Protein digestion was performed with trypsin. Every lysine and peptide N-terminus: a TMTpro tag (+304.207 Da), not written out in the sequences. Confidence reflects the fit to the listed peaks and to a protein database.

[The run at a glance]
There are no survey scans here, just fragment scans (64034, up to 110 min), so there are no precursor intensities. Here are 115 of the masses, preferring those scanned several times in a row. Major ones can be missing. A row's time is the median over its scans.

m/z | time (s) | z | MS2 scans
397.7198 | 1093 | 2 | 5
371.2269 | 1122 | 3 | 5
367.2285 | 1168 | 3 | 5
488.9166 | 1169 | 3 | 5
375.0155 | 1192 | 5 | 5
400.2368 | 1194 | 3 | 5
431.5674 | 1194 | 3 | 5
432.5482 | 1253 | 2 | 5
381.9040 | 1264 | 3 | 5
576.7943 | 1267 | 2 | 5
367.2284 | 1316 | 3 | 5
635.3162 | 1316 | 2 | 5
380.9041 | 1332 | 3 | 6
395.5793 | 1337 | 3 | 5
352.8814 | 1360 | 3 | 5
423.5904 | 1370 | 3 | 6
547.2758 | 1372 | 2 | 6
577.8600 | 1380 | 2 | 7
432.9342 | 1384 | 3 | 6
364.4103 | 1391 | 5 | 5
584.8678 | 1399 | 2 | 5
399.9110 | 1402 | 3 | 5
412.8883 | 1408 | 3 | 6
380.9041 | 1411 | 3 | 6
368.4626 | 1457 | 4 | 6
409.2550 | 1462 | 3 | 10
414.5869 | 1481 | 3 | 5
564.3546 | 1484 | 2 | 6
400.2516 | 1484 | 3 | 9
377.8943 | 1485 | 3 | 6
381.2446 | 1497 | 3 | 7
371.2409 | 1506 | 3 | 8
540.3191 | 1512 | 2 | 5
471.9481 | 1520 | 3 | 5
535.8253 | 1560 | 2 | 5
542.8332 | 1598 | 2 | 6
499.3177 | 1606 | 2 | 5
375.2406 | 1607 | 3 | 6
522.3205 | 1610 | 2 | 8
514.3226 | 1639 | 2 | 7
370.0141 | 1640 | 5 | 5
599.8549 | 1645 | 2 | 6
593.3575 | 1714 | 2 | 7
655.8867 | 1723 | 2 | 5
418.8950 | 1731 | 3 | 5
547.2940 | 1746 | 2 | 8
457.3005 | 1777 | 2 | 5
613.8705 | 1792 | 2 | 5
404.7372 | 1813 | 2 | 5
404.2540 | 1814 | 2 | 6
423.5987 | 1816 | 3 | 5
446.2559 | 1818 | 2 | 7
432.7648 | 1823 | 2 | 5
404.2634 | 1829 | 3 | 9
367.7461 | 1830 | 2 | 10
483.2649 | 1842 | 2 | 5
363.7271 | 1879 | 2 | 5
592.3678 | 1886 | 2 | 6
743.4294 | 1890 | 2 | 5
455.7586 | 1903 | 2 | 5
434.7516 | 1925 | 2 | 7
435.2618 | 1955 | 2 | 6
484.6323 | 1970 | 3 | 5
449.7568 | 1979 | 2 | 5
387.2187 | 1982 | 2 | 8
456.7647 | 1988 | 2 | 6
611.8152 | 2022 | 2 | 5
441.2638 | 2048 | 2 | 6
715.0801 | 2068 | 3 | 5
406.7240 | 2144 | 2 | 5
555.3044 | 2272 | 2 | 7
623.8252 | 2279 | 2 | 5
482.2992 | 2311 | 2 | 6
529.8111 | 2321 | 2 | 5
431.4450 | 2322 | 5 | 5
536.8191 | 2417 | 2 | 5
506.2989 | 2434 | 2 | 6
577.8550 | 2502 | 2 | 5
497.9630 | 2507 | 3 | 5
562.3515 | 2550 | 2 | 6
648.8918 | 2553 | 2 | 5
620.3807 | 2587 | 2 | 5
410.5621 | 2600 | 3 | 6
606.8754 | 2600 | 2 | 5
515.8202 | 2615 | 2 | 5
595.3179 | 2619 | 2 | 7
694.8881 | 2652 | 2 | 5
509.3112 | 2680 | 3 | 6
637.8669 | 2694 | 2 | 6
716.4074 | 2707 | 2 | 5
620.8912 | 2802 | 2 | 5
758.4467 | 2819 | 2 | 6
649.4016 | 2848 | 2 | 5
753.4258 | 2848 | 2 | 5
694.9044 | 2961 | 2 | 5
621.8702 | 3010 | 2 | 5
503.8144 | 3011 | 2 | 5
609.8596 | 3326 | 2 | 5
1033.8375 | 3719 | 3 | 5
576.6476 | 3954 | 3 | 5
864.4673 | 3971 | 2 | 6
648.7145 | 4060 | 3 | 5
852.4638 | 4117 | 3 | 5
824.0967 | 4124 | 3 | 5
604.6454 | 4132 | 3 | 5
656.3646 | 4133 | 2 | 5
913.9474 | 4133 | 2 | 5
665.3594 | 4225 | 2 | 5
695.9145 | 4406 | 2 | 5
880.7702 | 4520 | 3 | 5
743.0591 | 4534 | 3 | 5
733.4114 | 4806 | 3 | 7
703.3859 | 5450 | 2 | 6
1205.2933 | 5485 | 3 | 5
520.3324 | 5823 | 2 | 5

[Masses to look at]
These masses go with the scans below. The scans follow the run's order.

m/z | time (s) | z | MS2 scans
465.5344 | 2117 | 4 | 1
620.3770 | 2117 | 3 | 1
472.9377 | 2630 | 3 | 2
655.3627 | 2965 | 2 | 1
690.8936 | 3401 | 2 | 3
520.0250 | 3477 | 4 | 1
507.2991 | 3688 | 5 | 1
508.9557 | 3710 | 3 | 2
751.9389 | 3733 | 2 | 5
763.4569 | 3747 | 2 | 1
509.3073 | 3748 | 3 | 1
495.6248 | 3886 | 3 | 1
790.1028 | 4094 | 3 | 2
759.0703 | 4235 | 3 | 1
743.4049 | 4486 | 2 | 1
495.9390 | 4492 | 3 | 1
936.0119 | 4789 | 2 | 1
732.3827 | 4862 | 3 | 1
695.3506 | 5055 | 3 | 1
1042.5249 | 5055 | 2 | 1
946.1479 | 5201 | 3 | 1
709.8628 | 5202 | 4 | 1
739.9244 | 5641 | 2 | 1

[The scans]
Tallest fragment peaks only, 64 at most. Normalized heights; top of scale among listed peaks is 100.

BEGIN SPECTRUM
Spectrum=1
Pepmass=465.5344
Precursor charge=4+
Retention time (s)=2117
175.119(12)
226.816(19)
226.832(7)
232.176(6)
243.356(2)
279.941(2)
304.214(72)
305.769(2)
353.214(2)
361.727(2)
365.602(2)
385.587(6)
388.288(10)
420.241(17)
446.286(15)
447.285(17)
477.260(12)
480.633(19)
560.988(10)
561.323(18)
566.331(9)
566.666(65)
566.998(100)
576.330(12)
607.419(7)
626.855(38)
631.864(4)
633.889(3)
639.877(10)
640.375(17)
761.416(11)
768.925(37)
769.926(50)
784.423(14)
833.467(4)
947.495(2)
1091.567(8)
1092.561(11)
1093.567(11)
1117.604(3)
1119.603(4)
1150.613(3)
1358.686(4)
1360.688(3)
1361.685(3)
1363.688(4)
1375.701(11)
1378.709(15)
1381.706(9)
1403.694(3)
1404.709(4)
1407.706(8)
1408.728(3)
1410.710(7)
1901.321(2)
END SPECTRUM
Match: DGVEKDKR (almost certain, 99%)
Peaks accounted for: y1 (175.12), y2++ (304.21), y3-NH3++ (353.21), y3++ (361.73), y4+++ (385.59), b1 (420.24), b2 (477.26), y7+++ (480.63), b3 (576.33), y2 (607.42), b6++ (626.86), y5-NH3++ (633.89)

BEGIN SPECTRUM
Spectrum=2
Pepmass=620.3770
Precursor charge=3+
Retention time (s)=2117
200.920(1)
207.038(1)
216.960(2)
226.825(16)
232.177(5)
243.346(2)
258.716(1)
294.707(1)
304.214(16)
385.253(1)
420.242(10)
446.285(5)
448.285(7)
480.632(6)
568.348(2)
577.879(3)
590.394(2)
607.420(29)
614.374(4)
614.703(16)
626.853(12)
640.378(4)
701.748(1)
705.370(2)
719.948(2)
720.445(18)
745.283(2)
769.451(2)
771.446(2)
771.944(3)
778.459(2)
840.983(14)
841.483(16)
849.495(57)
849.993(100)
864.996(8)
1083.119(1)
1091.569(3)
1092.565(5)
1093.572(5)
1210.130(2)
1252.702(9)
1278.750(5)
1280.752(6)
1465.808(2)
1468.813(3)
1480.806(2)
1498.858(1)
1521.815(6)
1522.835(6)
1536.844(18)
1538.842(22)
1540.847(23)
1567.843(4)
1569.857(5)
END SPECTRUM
The same neutral mass as scan 1, in a different charge state and at about the same time. The peaks in common include scan 1's b1, b6++, y2, y2++ and y7+++.
Match: DGVEKDKR (more likely than not, 75%)
Peaks accounted for: y2++ (304.21), b1 (420.24), y7+++ (480.63), y4++ (577.88), y2-NH3 (590.39), y2 (607.42), p-H2O+++ (614.37), p-NH3+++ (614.70), b6++ (626.85), b4 (705.37), y7++ (720.45), b6 (1252.70)

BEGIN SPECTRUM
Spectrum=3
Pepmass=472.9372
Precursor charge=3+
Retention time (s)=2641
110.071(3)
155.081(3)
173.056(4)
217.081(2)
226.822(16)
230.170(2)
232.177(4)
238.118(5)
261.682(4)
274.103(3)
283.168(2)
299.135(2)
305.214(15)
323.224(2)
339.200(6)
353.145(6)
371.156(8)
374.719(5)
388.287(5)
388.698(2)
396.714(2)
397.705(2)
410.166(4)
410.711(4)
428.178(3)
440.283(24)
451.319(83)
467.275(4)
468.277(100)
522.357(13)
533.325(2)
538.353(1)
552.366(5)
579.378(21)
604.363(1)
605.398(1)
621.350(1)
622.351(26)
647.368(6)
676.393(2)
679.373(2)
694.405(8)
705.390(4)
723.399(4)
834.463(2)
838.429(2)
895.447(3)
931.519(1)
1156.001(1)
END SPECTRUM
Match: YPGTDGAK (almost certain, 99%)
Peaks accounted for: internal PG (155.08), internal DG (173.06), internal TD (217.08), y2++ (261.68), internal GTD (274.10), intact tag (305.21), internal PGTD (371.16), internal PGTDG (428.18), a1 (440.28), y1 (451.32), b1 (468.28), y2 (522.36), y3 (579.38), b3 (622.35), y4-H2O (676.39), y4 (694.41), b4-H2O (705.39), b4 (723.40), y6-H2O (834.46), b5 (838.43), b6 (895.45), y7-H2O (931.52)

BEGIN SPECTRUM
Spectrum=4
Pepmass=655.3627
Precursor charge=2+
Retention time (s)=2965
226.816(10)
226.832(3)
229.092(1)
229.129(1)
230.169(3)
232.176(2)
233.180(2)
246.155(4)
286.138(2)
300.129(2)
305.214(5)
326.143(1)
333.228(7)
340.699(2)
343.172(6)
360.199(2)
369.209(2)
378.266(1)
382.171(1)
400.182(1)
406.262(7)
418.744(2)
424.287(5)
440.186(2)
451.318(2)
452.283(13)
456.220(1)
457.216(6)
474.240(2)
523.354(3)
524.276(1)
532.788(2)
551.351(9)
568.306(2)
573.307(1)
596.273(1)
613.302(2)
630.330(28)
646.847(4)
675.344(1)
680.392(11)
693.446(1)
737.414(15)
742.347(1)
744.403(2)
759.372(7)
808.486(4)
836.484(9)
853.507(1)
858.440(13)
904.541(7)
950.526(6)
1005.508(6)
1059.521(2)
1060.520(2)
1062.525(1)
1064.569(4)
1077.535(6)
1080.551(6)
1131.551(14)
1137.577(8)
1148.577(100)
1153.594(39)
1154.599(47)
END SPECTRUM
Match: FVEGVNNAR (almost certain, 99%)
Peaks accounted for: y2-NH3 (229.13), y2 (246.16), internal VEG (286.14), internal NNA (300.13), intact tag (305.21), y3-NH3 (343.17), y3 (360.20), internal EGVN (400.18), a1 (424.29), b1 (452.28), y4-NH3 (457.22), y4 (474.24), a2 (523.35), b2 (551.35), y5 (573.31), y6-NH3 (613.30), y6 (630.33), p-NH3++ (646.85), b3 (680.39), b4 (737.41), y7-NH3 (742.35), y7 (759.37), a5 (808.49), b5 (836.48), y8 (858.44), b6 (950.53), b7 (1064.57)

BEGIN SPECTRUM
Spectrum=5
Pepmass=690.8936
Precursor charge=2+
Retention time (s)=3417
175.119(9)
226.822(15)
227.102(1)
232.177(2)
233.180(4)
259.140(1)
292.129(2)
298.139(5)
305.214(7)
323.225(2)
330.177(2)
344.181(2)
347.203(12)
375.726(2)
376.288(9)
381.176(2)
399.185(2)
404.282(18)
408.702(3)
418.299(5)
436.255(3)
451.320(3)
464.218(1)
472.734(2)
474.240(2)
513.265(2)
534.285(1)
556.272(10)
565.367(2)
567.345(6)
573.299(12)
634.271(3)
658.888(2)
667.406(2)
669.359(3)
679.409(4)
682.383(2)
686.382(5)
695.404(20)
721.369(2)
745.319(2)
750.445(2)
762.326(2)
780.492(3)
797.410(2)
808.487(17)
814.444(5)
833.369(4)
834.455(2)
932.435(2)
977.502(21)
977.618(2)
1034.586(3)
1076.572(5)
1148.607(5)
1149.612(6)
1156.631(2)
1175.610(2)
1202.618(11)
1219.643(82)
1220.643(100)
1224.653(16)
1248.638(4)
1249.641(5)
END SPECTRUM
Match: VYQLPEATR (almost certain, 99%)
Peaks accounted for: y1 (175.12), y2-NH3 (259.14), internal PEA (298.14), intact tag (305.21), y3-NH3 (330.18), y3 (347.20), a1 (376.29), internal PEAT (399.19), b1 (404.28), y5-NH3 (556.27), b2 (567.35), y5 (573.30), a3 (667.41), y6-NH3 (669.36), p-NH3++ (682.38), y6 (686.38), b3 (695.40), a4 (780.49), y7-NH3 (797.41), b4 (808.49), y7 (814.44), y8 (977.50), b6 (1034.59)

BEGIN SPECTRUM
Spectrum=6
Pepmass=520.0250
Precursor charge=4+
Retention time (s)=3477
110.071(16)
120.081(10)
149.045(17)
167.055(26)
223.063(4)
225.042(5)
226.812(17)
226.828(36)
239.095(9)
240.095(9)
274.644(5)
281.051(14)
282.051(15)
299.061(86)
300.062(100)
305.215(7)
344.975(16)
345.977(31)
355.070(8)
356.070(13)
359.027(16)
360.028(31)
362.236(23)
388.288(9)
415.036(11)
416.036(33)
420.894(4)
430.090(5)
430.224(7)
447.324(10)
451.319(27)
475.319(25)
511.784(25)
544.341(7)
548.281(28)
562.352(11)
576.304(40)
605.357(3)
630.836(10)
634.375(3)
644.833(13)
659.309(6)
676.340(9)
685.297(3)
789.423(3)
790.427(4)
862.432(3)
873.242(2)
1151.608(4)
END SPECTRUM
Match: RTPFTDEHLQPFER (highly likely, 90%)
Peaks accounted for: immonium H (110.07), immonium F (120.08), y4++ (274.64), intact tag (305.22), b8+++ (430.22), b6++ (511.78), y4 (548.28), b7++ (576.30), b8++ (644.83), y5-NH3 (659.31), y5 (676.34), y6 (789.42), b7 (1151.61)

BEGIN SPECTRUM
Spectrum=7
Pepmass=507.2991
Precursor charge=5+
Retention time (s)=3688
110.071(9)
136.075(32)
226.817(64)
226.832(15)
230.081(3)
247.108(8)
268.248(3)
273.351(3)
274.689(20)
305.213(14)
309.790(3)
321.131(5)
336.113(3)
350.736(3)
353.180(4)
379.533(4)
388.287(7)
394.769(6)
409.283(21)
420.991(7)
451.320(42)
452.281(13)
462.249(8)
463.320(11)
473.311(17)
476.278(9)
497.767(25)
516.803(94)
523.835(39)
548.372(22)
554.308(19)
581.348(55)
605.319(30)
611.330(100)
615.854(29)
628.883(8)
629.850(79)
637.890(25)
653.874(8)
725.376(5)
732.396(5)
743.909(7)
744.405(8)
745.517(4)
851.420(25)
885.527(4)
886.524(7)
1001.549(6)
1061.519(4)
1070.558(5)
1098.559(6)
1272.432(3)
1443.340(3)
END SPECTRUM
Match: TIIRDEPELDTQLRPK (almost certain, 99%)
Peaks accounted for: y2++ (274.69), intact tag (305.21), b4++ (394.77), y4++ (409.28), y1 (451.32), b5++ (452.28), y5++ (473.31), b6++ (516.80), y6++ (523.84), y2 (548.37), y7++ (581.35), y8-H2O++ (628.88), b8++ (629.85), y8++ (637.89), b10++ (743.91), b10++ iso1 (744.41), b5-NH3 (886.52)

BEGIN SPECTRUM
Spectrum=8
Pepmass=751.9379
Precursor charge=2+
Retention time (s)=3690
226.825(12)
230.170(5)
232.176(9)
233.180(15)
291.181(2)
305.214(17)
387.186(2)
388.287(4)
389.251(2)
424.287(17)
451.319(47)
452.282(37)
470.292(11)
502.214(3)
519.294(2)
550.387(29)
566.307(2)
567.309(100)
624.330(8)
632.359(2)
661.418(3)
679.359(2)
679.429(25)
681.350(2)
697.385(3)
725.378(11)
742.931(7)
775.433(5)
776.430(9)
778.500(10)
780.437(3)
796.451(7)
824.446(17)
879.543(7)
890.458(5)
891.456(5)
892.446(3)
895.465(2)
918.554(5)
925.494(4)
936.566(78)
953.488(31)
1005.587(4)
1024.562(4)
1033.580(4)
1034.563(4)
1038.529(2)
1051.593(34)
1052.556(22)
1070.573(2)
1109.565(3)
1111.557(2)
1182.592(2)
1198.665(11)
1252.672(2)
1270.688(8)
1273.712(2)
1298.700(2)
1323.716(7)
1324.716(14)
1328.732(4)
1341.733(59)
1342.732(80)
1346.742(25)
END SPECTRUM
Match: FDGTVEVK (almost certain, 99%)
Peaks accounted for: intact tag (305.21), internal GTVE (387.19), a1 (424.29), y1 (451.32), b1 (452.28), y2 (550.39), b2 (567.31), b3 (624.33), y3-H2O (661.42), y3 (679.43), a4 (697.39), b4 (725.38), p-H2O++ (742.93), y4 (778.50), a5 (796.45), b5 (824.45), y5 (879.54), y6-H2O (918.55), a6 (925.49), y6 (936.57), b6 (953.49), a7 (1024.56), y7-H2O (1033.58), y7 (1051.59), b7 (1052.56)

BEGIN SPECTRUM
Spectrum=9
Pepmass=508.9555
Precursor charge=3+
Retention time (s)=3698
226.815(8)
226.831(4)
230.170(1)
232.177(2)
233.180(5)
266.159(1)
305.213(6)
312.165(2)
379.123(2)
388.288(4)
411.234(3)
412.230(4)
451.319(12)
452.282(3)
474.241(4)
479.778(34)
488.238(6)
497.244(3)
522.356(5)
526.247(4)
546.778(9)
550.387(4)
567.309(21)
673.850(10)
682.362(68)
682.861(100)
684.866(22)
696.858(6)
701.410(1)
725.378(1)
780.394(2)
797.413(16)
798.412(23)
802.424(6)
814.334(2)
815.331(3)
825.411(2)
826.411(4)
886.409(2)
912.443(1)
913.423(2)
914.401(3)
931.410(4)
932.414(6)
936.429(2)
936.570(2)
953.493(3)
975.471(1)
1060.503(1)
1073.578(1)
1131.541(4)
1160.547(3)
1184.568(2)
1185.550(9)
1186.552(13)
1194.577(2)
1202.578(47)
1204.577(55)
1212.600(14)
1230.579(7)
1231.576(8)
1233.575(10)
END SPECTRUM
Match: FDGTVEVK with a sodium ion in place of a proton (+21.982 Da); the site is not settled (about even, 40%)
Peaks accounted for: intact tag (305.21), y1 (451.32), b1 (452.28), y6++ (479.78), y2 (550.39), b2 (567.31), y3 (701.41), b4 (725.38), b6 (975.47), y7 (1073.58)

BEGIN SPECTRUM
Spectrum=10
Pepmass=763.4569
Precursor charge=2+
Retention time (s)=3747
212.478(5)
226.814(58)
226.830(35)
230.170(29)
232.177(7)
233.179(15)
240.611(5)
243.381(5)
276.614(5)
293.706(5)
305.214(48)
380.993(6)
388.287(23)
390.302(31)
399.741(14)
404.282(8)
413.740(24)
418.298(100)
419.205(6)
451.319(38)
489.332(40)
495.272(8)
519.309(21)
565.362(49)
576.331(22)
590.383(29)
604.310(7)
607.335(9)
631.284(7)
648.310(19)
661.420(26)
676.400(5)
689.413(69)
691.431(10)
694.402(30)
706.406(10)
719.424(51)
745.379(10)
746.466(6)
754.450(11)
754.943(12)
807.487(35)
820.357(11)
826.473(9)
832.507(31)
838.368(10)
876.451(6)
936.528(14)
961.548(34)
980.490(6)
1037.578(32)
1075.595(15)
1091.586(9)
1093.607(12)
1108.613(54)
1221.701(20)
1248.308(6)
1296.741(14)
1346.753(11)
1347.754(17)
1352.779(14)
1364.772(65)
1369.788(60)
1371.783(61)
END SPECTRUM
Match: IATELENK (almost certain, 99%)
Peaks accounted for: intact tag (305.21), a1 (390.30), b1 (418.30), y1 (451.32), b2 (489.33), y2 (565.36), b3 (590.38), a4 (691.43), y3 (694.40), b4 (719.42), p-H2O++ (754.45), p-NH3++ (754.94), y4 (807.49), b5 (832.51), y5 (936.53), b6 (961.55), y6 (1037.58), b7 (1075.60), y7-NH3 (1091.59), y7 (1108.61)

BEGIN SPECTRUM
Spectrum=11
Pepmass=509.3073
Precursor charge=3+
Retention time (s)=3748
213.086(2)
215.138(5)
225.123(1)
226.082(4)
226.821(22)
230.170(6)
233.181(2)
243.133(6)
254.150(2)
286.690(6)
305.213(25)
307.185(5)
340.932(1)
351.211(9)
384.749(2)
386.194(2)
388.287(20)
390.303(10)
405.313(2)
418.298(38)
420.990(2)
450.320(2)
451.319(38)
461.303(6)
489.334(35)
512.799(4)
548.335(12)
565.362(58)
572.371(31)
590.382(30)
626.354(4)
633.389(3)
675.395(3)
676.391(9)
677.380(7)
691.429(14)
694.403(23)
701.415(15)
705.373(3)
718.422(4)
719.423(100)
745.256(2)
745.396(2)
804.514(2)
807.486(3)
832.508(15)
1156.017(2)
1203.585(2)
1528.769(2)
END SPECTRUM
The same neutral mass as scan 10, at another charge and at about the same time. Recurring here: scan 10's b2, b3, b4, b5, y1, y2, y3 and y4.
Match: IATELENK (almost certain, 99%)
Peaks accounted for: internal EL-CO (215.14), internal EL-H2O (225.12), internal EL (243.13), intact tag (305.21), a1 (390.30), b1 (418.30), y1 (451.32), b2 (489.33), y2-NH3 (548.34), y2 (565.36), b3-H2O (572.37), b3 (590.38), y3-H2O (676.39), y3-NH3 (677.38), a4 (691.43), y3 (694.40), b4-H2O (701.42), b4 (719.42), a5 (804.51), y4 (807.49), b5 (832.51)

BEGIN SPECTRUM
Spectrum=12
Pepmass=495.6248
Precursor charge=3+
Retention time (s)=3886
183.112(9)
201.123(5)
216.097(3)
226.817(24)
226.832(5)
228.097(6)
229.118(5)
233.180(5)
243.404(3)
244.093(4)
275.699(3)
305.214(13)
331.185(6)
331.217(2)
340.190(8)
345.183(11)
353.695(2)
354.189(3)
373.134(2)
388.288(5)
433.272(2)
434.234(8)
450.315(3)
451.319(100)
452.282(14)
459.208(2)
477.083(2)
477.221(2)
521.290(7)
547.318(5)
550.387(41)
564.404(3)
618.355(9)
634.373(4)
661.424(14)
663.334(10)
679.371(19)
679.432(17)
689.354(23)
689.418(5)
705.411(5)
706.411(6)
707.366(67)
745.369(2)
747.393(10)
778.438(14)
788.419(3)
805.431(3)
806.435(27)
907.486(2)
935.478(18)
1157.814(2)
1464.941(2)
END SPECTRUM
Match: FDGT(-18.01)VEVK (about even, 45%); alternatively FD(-18.01)GTVEVK (about even, 45%)
Peaks accounted for under the best match: internal T(-18.01)V (183.11), internal VE-CO (201.12), internal VE (229.12), y2++ (275.70), intact tag (305.21), y1 (451.32), b1 (452.28), y2 (550.39), y3-H2O (661.42), a4 (679.37), y3 (679.43), b4-H2O (689.35), b4 (707.37), a5 (778.44), b5-H2O (788.42), b5 (806.44), a6 (907.49), b6 (935.48)

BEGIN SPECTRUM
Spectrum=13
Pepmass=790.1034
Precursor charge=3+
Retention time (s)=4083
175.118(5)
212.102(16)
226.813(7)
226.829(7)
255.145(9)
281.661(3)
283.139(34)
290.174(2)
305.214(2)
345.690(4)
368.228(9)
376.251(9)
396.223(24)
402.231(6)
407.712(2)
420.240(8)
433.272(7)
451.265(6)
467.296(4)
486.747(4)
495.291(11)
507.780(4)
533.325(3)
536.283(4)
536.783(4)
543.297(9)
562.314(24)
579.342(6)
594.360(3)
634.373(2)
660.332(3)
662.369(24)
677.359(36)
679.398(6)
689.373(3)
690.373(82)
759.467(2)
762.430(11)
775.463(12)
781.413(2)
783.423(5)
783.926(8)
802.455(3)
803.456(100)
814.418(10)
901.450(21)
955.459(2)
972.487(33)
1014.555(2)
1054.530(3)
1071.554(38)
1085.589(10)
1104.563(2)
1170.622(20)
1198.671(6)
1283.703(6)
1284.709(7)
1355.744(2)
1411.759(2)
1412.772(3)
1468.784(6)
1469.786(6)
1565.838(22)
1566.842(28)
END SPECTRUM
Match: AGEQIPGGALVVASHPEYIR (almost certain, 99%)
Peaks accounted for: y1 (175.12), internal PGG (212.10), internal PGGA (283.14), intact tag (305.21), b1 (376.25), internal QIPG (396.22), y6++ (407.71), b2 (433.27), y3 (451.27), y8++ (486.75), internal PGGALV (495.29), y9++ (536.28), y9++ iso1 (536.78), b3 (562.31), y5-NH3 (660.33), y5 (677.36), b4 (690.37), a5 (775.46), y15++ (783.42), y15++ iso1 (783.93), b5 (803.46), y6 (814.42), y7 (901.45), y8-NH3 (955.46), y8 (972.49), b8 (1014.56), y9-NH3 (1054.53), y9 (1071.55), b9 (1085.59), y10 (1170.62), b10 (1198.67), y11 (1283.70), y11 iso1 (1284.71), y13 (1411.76), y13 iso1 (1412.77), y14 (1468.78), y14 iso1 (1469.79), y15 (1565.84), y15 iso1 (1566.84)

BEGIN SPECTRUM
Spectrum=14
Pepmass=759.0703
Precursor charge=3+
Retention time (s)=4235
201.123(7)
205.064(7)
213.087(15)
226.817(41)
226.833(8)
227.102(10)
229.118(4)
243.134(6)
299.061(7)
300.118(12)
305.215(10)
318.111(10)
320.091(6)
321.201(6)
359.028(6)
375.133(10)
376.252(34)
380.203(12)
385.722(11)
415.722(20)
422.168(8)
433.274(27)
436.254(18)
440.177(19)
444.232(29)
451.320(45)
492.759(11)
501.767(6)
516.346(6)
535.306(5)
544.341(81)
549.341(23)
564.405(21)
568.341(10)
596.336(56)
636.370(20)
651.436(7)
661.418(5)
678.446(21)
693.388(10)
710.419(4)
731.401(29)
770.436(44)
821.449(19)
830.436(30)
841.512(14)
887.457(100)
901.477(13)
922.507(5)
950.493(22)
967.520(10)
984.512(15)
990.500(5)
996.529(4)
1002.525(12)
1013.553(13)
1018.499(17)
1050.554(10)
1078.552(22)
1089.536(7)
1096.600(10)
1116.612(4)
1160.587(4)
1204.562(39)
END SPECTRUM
Match: APAPEMTIM(+15.99)GDYNLK (almost certain, 99%)
Peaks accounted for: intact tag (305.22), internal M(+15.99)GD (320.09), b1 (376.25), y1 (451.32), a3 (516.35), b3 (544.34), y2 (564.41), y3-NH3 (661.42), y3 (678.45), b5 (770.44), y4 (841.51), b6 (901.48), b7-H2O (984.51), y6-NH3 (996.53), b7 (1002.53), y6 (1013.55), y7-CH4SO (1096.60), y7 (1160.59)

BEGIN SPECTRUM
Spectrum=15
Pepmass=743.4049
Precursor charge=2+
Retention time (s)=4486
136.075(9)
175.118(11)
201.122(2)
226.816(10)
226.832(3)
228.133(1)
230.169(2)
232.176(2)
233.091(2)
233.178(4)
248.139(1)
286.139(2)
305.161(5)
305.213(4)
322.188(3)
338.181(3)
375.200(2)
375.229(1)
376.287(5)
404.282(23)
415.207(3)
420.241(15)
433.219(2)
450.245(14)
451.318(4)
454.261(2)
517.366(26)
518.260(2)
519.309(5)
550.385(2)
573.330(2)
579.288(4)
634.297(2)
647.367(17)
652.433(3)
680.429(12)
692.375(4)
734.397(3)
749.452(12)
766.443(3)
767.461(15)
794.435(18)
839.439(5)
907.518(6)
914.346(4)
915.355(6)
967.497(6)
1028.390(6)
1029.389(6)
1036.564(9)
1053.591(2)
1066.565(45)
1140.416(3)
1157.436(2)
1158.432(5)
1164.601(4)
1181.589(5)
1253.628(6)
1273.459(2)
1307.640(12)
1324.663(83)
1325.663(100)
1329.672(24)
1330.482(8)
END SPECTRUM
Match: DVQFIEQFR (almost certain, 99%)
Peaks accounted for: y1 (175.12), y2-NH3 (305.16), intact tag (305.21), y2 (322.19), internal VQF (375.20), b1 (420.24), y3-NH3 (433.22), y3 (450.25), internal QFIE (518.26), b2 (519.31), y4 (579.29), b3 (647.37), y5 (692.38), p-H2O++ (734.40), a4 (766.44), b4 (794.44), y6 (839.44), b5 (907.52), y7 (967.50), b6 (1036.56), y8 (1066.57)

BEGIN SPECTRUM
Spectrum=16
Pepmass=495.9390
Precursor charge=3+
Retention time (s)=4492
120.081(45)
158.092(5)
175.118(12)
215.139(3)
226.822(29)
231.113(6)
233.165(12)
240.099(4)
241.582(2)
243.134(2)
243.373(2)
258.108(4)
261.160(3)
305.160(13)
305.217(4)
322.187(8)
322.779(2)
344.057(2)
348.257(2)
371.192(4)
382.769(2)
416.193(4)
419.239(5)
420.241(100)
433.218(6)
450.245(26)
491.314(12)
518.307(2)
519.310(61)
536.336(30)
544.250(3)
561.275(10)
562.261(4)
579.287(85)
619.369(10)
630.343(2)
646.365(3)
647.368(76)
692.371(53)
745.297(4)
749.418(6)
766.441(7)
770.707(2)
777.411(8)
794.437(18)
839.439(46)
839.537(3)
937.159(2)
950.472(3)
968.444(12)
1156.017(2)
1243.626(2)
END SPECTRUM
The same neutral mass as scan 15, in a different charge state and at about the same time. Shared peaks include scan 15's b3, b4, y1, y2, y3, y4, y5 and y6.
Match: DVQFIEQFR (almost certain, 99%)
Peaks accounted for: immonium F (120.08), y1-NH3 (158.09), y1 (175.12), internal IE-CO (215.14), internal FI-CO (233.17), internal EQ-H2O (240.10), internal IE (243.13), internal EQ (258.11), internal FI (261.16), y2-NH3 (305.16), intact tag (305.22), y2 (322.19), internal IEQ (371.19), b1 (420.24), y3-NH3 (433.22), y3 (450.25), a2 (491.31), b2 (519.31), y4-H2O (561.28), y4-NH3 (562.26), y4 (579.29), a3 (619.37), b3-NH3 (630.34), b3 (647.37), y5 (692.37), a4 (766.44), b4-NH3 (777.41), b4 (794.44), y6 (839.44), y7-NH3 (950.47)

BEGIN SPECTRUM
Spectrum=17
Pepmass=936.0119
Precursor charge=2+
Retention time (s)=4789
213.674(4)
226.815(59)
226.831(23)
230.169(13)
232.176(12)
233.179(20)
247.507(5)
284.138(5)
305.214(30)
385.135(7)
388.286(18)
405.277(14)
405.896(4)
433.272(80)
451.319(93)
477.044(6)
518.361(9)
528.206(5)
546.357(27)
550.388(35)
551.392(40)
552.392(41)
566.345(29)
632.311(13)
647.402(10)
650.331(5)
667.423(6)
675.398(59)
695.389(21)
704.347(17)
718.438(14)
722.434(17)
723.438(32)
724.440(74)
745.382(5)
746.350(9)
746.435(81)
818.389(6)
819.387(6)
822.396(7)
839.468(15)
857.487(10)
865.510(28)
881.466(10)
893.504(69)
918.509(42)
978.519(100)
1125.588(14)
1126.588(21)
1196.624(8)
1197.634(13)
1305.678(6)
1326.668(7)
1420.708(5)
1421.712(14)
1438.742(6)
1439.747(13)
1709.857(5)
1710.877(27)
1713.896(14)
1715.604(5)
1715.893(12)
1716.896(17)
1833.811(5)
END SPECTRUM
Match: QIEAFPWEDK (almost certain, 99%)
Peaks accounted for: internal PW (284.14), intact tag (305.21), a1 (405.28), b1 (433.27), y1 (451.32), a2 (518.36), internal PWED (528.21), b2 (546.36), y2 (566.35), a3 (647.40), b3 (675.40), y3 (695.39), a4 (718.44), b4 (746.44), a5 (865.51), y4 (881.47), b5 (893.50), y5 (978.52), y6 (1125.59), y7 (1196.62), b8 (1305.68), b9 (1420.71), y9 (1438.74)

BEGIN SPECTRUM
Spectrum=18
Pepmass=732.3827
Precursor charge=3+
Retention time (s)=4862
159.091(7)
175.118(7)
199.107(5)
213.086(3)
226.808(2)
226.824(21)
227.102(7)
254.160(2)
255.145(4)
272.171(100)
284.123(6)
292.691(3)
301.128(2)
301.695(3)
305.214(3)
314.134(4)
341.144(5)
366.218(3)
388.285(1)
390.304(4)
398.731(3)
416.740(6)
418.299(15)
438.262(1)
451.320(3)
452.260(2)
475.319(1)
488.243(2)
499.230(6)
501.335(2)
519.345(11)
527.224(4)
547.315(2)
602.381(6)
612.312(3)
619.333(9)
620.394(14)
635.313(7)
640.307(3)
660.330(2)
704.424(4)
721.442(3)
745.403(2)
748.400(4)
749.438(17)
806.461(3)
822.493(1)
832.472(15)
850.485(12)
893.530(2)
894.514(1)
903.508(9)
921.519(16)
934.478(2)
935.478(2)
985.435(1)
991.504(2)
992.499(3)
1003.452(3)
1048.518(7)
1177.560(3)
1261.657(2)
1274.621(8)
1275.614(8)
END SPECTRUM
Match: ITTETAPEGGWIFTDPR (almost certain, 99%)
Peaks accounted for: immonium W (159.09), y1 (175.12), internal PE-CO (199.11), internal DP (213.09), internal PE (227.10), y2-H2O (254.16), y2-NH3 (255.15), y2 (272.17), internal PEG (284.12), internal GGW (301.13), intact tag (305.21), internal TDP (314.13), internal PEGG (341.14), a1 (390.30), b1 (418.30), y4 (488.24), b2-H2O (501.34), b2 (519.35), internal PEGGW (527.22), b3-H2O (602.38), b3 (620.39), y5 (635.31), internal PEGGWI (640.31), a4 (721.44), y6 (748.40), b4 (749.44), a5 (822.49), b5-H2O (832.47), b5 (850.49), a6 (893.53), b6-H2O (903.51), b6 (921.52), y7 (934.48), y7 iso1 (935.48), y8 (991.50), y9 (1048.52), y10 (1177.56), b10 (1261.66), y11 (1274.62), y11 iso1 (1275.61)

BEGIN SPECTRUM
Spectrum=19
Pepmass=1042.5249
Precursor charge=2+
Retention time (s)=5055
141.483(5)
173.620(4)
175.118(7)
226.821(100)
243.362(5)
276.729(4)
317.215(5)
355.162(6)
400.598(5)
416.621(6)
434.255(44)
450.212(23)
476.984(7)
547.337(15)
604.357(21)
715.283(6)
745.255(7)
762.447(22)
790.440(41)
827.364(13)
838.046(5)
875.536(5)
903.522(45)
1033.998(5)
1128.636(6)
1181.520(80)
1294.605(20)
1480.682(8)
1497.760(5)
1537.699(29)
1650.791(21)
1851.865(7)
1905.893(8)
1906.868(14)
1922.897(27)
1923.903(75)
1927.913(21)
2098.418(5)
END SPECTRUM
Match: ELGWLPQETFESGMR (almost certain, 99%)
Peaks accounted for: y1 (175.12), internal PQE (355.16), b1 (434.26), y4 (450.21), b2 (547.34), b3 (604.36), a4 (762.45), b4 (790.44), y7 (827.36), b5 (903.52), p-NH3++ (1034.00), b7 (1128.64), y10 (1181.52), y11 (1294.61), y12 (1480.68), y13 (1537.70), y14 (1650.79)

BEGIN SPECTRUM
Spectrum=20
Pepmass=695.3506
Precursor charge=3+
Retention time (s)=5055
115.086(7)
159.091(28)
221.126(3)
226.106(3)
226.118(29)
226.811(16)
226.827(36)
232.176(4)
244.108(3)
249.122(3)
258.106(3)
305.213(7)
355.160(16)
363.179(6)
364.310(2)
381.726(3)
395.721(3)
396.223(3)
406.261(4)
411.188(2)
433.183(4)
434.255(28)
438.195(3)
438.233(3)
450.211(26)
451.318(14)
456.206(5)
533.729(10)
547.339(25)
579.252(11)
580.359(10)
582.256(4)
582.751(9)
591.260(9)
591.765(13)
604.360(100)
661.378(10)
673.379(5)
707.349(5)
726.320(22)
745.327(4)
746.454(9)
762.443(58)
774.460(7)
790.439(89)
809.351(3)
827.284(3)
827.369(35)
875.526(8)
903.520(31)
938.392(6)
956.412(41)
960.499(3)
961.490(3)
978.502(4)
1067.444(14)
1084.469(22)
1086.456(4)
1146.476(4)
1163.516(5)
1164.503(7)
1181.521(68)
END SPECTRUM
Same neutral mass as scan 19, in a different charge state and at about the same time. Recurring here: that scan's b1, b2, b3, b4, b5, y4, y7 and y10.
Match: ELGWLPQETFESGMR (almost certain, 99%)
Peaks accounted for: immonium W (159.09), internal TF-CO (221.13), internal PQ (226.12), internal GW (244.11), internal TF (249.12), internal QE (258.11), intact tag (305.21), internal PQE (355.16), y3 (363.18), a1 (406.26), y4-NH3 (433.18), b1 (434.26), y4 (450.21), internal PQET (456.21), y9-H2O++ (533.73), b2 (547.34), y5 (579.25), y10-H2O++ (582.26), y10-NH3++ (582.75), y10++ (591.26), b3 (604.36), y6 (726.32), a4 (762.44), b4 (790.44), y7-H2O (809.35), y7 (827.37), a5 (875.53), b5 (903.52), y8-H2O (938.39), y8 (956.41), y9-NH3 (1067.44), y9 (1084.47), y10-H2O (1163.52), y10-NH3 (1164.50), y10 (1181.52)

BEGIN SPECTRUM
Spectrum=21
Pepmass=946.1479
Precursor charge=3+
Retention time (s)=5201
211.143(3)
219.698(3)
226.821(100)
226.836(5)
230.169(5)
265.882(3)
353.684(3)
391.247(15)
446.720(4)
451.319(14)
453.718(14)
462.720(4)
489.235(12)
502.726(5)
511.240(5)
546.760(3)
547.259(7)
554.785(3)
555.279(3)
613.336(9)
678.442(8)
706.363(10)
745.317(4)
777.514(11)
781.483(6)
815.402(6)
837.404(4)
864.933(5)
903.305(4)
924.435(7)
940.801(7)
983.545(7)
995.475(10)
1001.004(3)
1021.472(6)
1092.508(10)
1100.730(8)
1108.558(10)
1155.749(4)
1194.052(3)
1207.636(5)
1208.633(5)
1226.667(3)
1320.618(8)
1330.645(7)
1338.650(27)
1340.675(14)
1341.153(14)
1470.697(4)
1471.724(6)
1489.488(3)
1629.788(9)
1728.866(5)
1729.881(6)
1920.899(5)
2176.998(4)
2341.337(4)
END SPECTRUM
Match: GNTEMSALVSAMDEISDSSRK (almost certain, 99%)
Peaks accounted for: y4++ (391.25), y1 (451.32), y8++ (613.34), b4 (706.36), y4 (781.48), y12++ (815.40), b5 (837.40), y13++ (864.93), b6 (924.44), y6 (983.55), b7 (995.48), b8 (1108.56), b9 (1207.64), y8-NH3 (1208.63), y9 (1340.68), y10 (1471.72), y12 (1629.79), y13 (1728.87), y13 iso1 (1729.88)

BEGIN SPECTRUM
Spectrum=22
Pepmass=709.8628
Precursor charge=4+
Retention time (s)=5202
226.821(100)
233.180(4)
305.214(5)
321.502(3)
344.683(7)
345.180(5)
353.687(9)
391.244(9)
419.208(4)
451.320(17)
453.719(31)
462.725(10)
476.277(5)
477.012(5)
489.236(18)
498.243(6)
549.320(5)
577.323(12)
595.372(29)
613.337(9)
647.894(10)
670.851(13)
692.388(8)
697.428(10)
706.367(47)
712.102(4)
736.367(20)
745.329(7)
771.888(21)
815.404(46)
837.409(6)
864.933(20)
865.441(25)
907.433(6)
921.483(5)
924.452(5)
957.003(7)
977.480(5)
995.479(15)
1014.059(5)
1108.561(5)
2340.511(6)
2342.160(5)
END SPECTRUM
Same neutral mass as scan 21, in a different charge state and at about the same time. Recurring here: that scan's b6, b7, b8, y1, y4++, y8++, y12++ and y13++.
Match: GNTEMSALVSAMDEISDSSRK (almost certain, 99%)
Peaks accounted for: intact tag (305.21), y4++ (391.24), y1 (451.32), b2 (476.28), b3 (577.32), y8++ (613.34), y9++ (670.85), b4 (706.37), y10++ (736.37), y11++ (771.89), y12++ (815.40), b5 (837.41), y13++ (864.93), y13++ iso1 (865.44), y14++ (921.48), b6 (924.45), y15++ (957.00), b7 (995.48), b8 (1108.56)

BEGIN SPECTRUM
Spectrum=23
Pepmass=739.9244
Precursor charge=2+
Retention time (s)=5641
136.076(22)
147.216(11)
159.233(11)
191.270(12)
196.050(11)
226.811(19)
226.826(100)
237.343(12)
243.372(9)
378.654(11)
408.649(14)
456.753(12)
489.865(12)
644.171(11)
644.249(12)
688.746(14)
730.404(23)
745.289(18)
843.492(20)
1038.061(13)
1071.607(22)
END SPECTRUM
Match: QEPALIDYLI (highly likely, 90%)
Peaks accounted for: immonium Y (136.08), b4 (730.40), b5 (843.49), b7 (1071.61)

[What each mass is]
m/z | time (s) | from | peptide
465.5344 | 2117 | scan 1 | DGVEKDKR
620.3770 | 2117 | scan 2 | DGVEKDKR (uncertain)
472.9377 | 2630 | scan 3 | YPGTDGAK
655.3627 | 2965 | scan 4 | FVEGVNNAR
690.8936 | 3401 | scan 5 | VYQLPEATR
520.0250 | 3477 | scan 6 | RTPFTDEHLQPFER
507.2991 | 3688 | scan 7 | TIIRDEPELDTQLRPK
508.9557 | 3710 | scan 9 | FDGTVEVK with a sodium ion in place of a proton (+21.982 Da) (unlocalised) (only a guess)
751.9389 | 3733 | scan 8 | FDGTVEVK
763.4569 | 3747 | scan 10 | IATELENK
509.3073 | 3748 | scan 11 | IATELENK
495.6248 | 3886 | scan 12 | FDGT(-18.01)VEVK (site uncertain)
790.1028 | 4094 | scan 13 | AGEQIPGGALVVASHPEYIR
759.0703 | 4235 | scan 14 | APAPEMTIM(+15.99)GDYNLK
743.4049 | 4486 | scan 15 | DVQFIEQFR
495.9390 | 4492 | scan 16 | DVQFIEQFR
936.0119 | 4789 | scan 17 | QIEAFPWEDK
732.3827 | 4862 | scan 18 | ITTETAPEGGWIFTDPR
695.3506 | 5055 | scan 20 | ELGWLPQETFESGMR
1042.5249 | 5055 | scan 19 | ELGWLPQETFESGMR
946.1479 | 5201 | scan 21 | GNTEMSALVSAMDEISDSSRK
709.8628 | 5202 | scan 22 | GNTEMSALVSAMDEISDSSRK
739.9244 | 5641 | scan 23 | QEPALIDYLI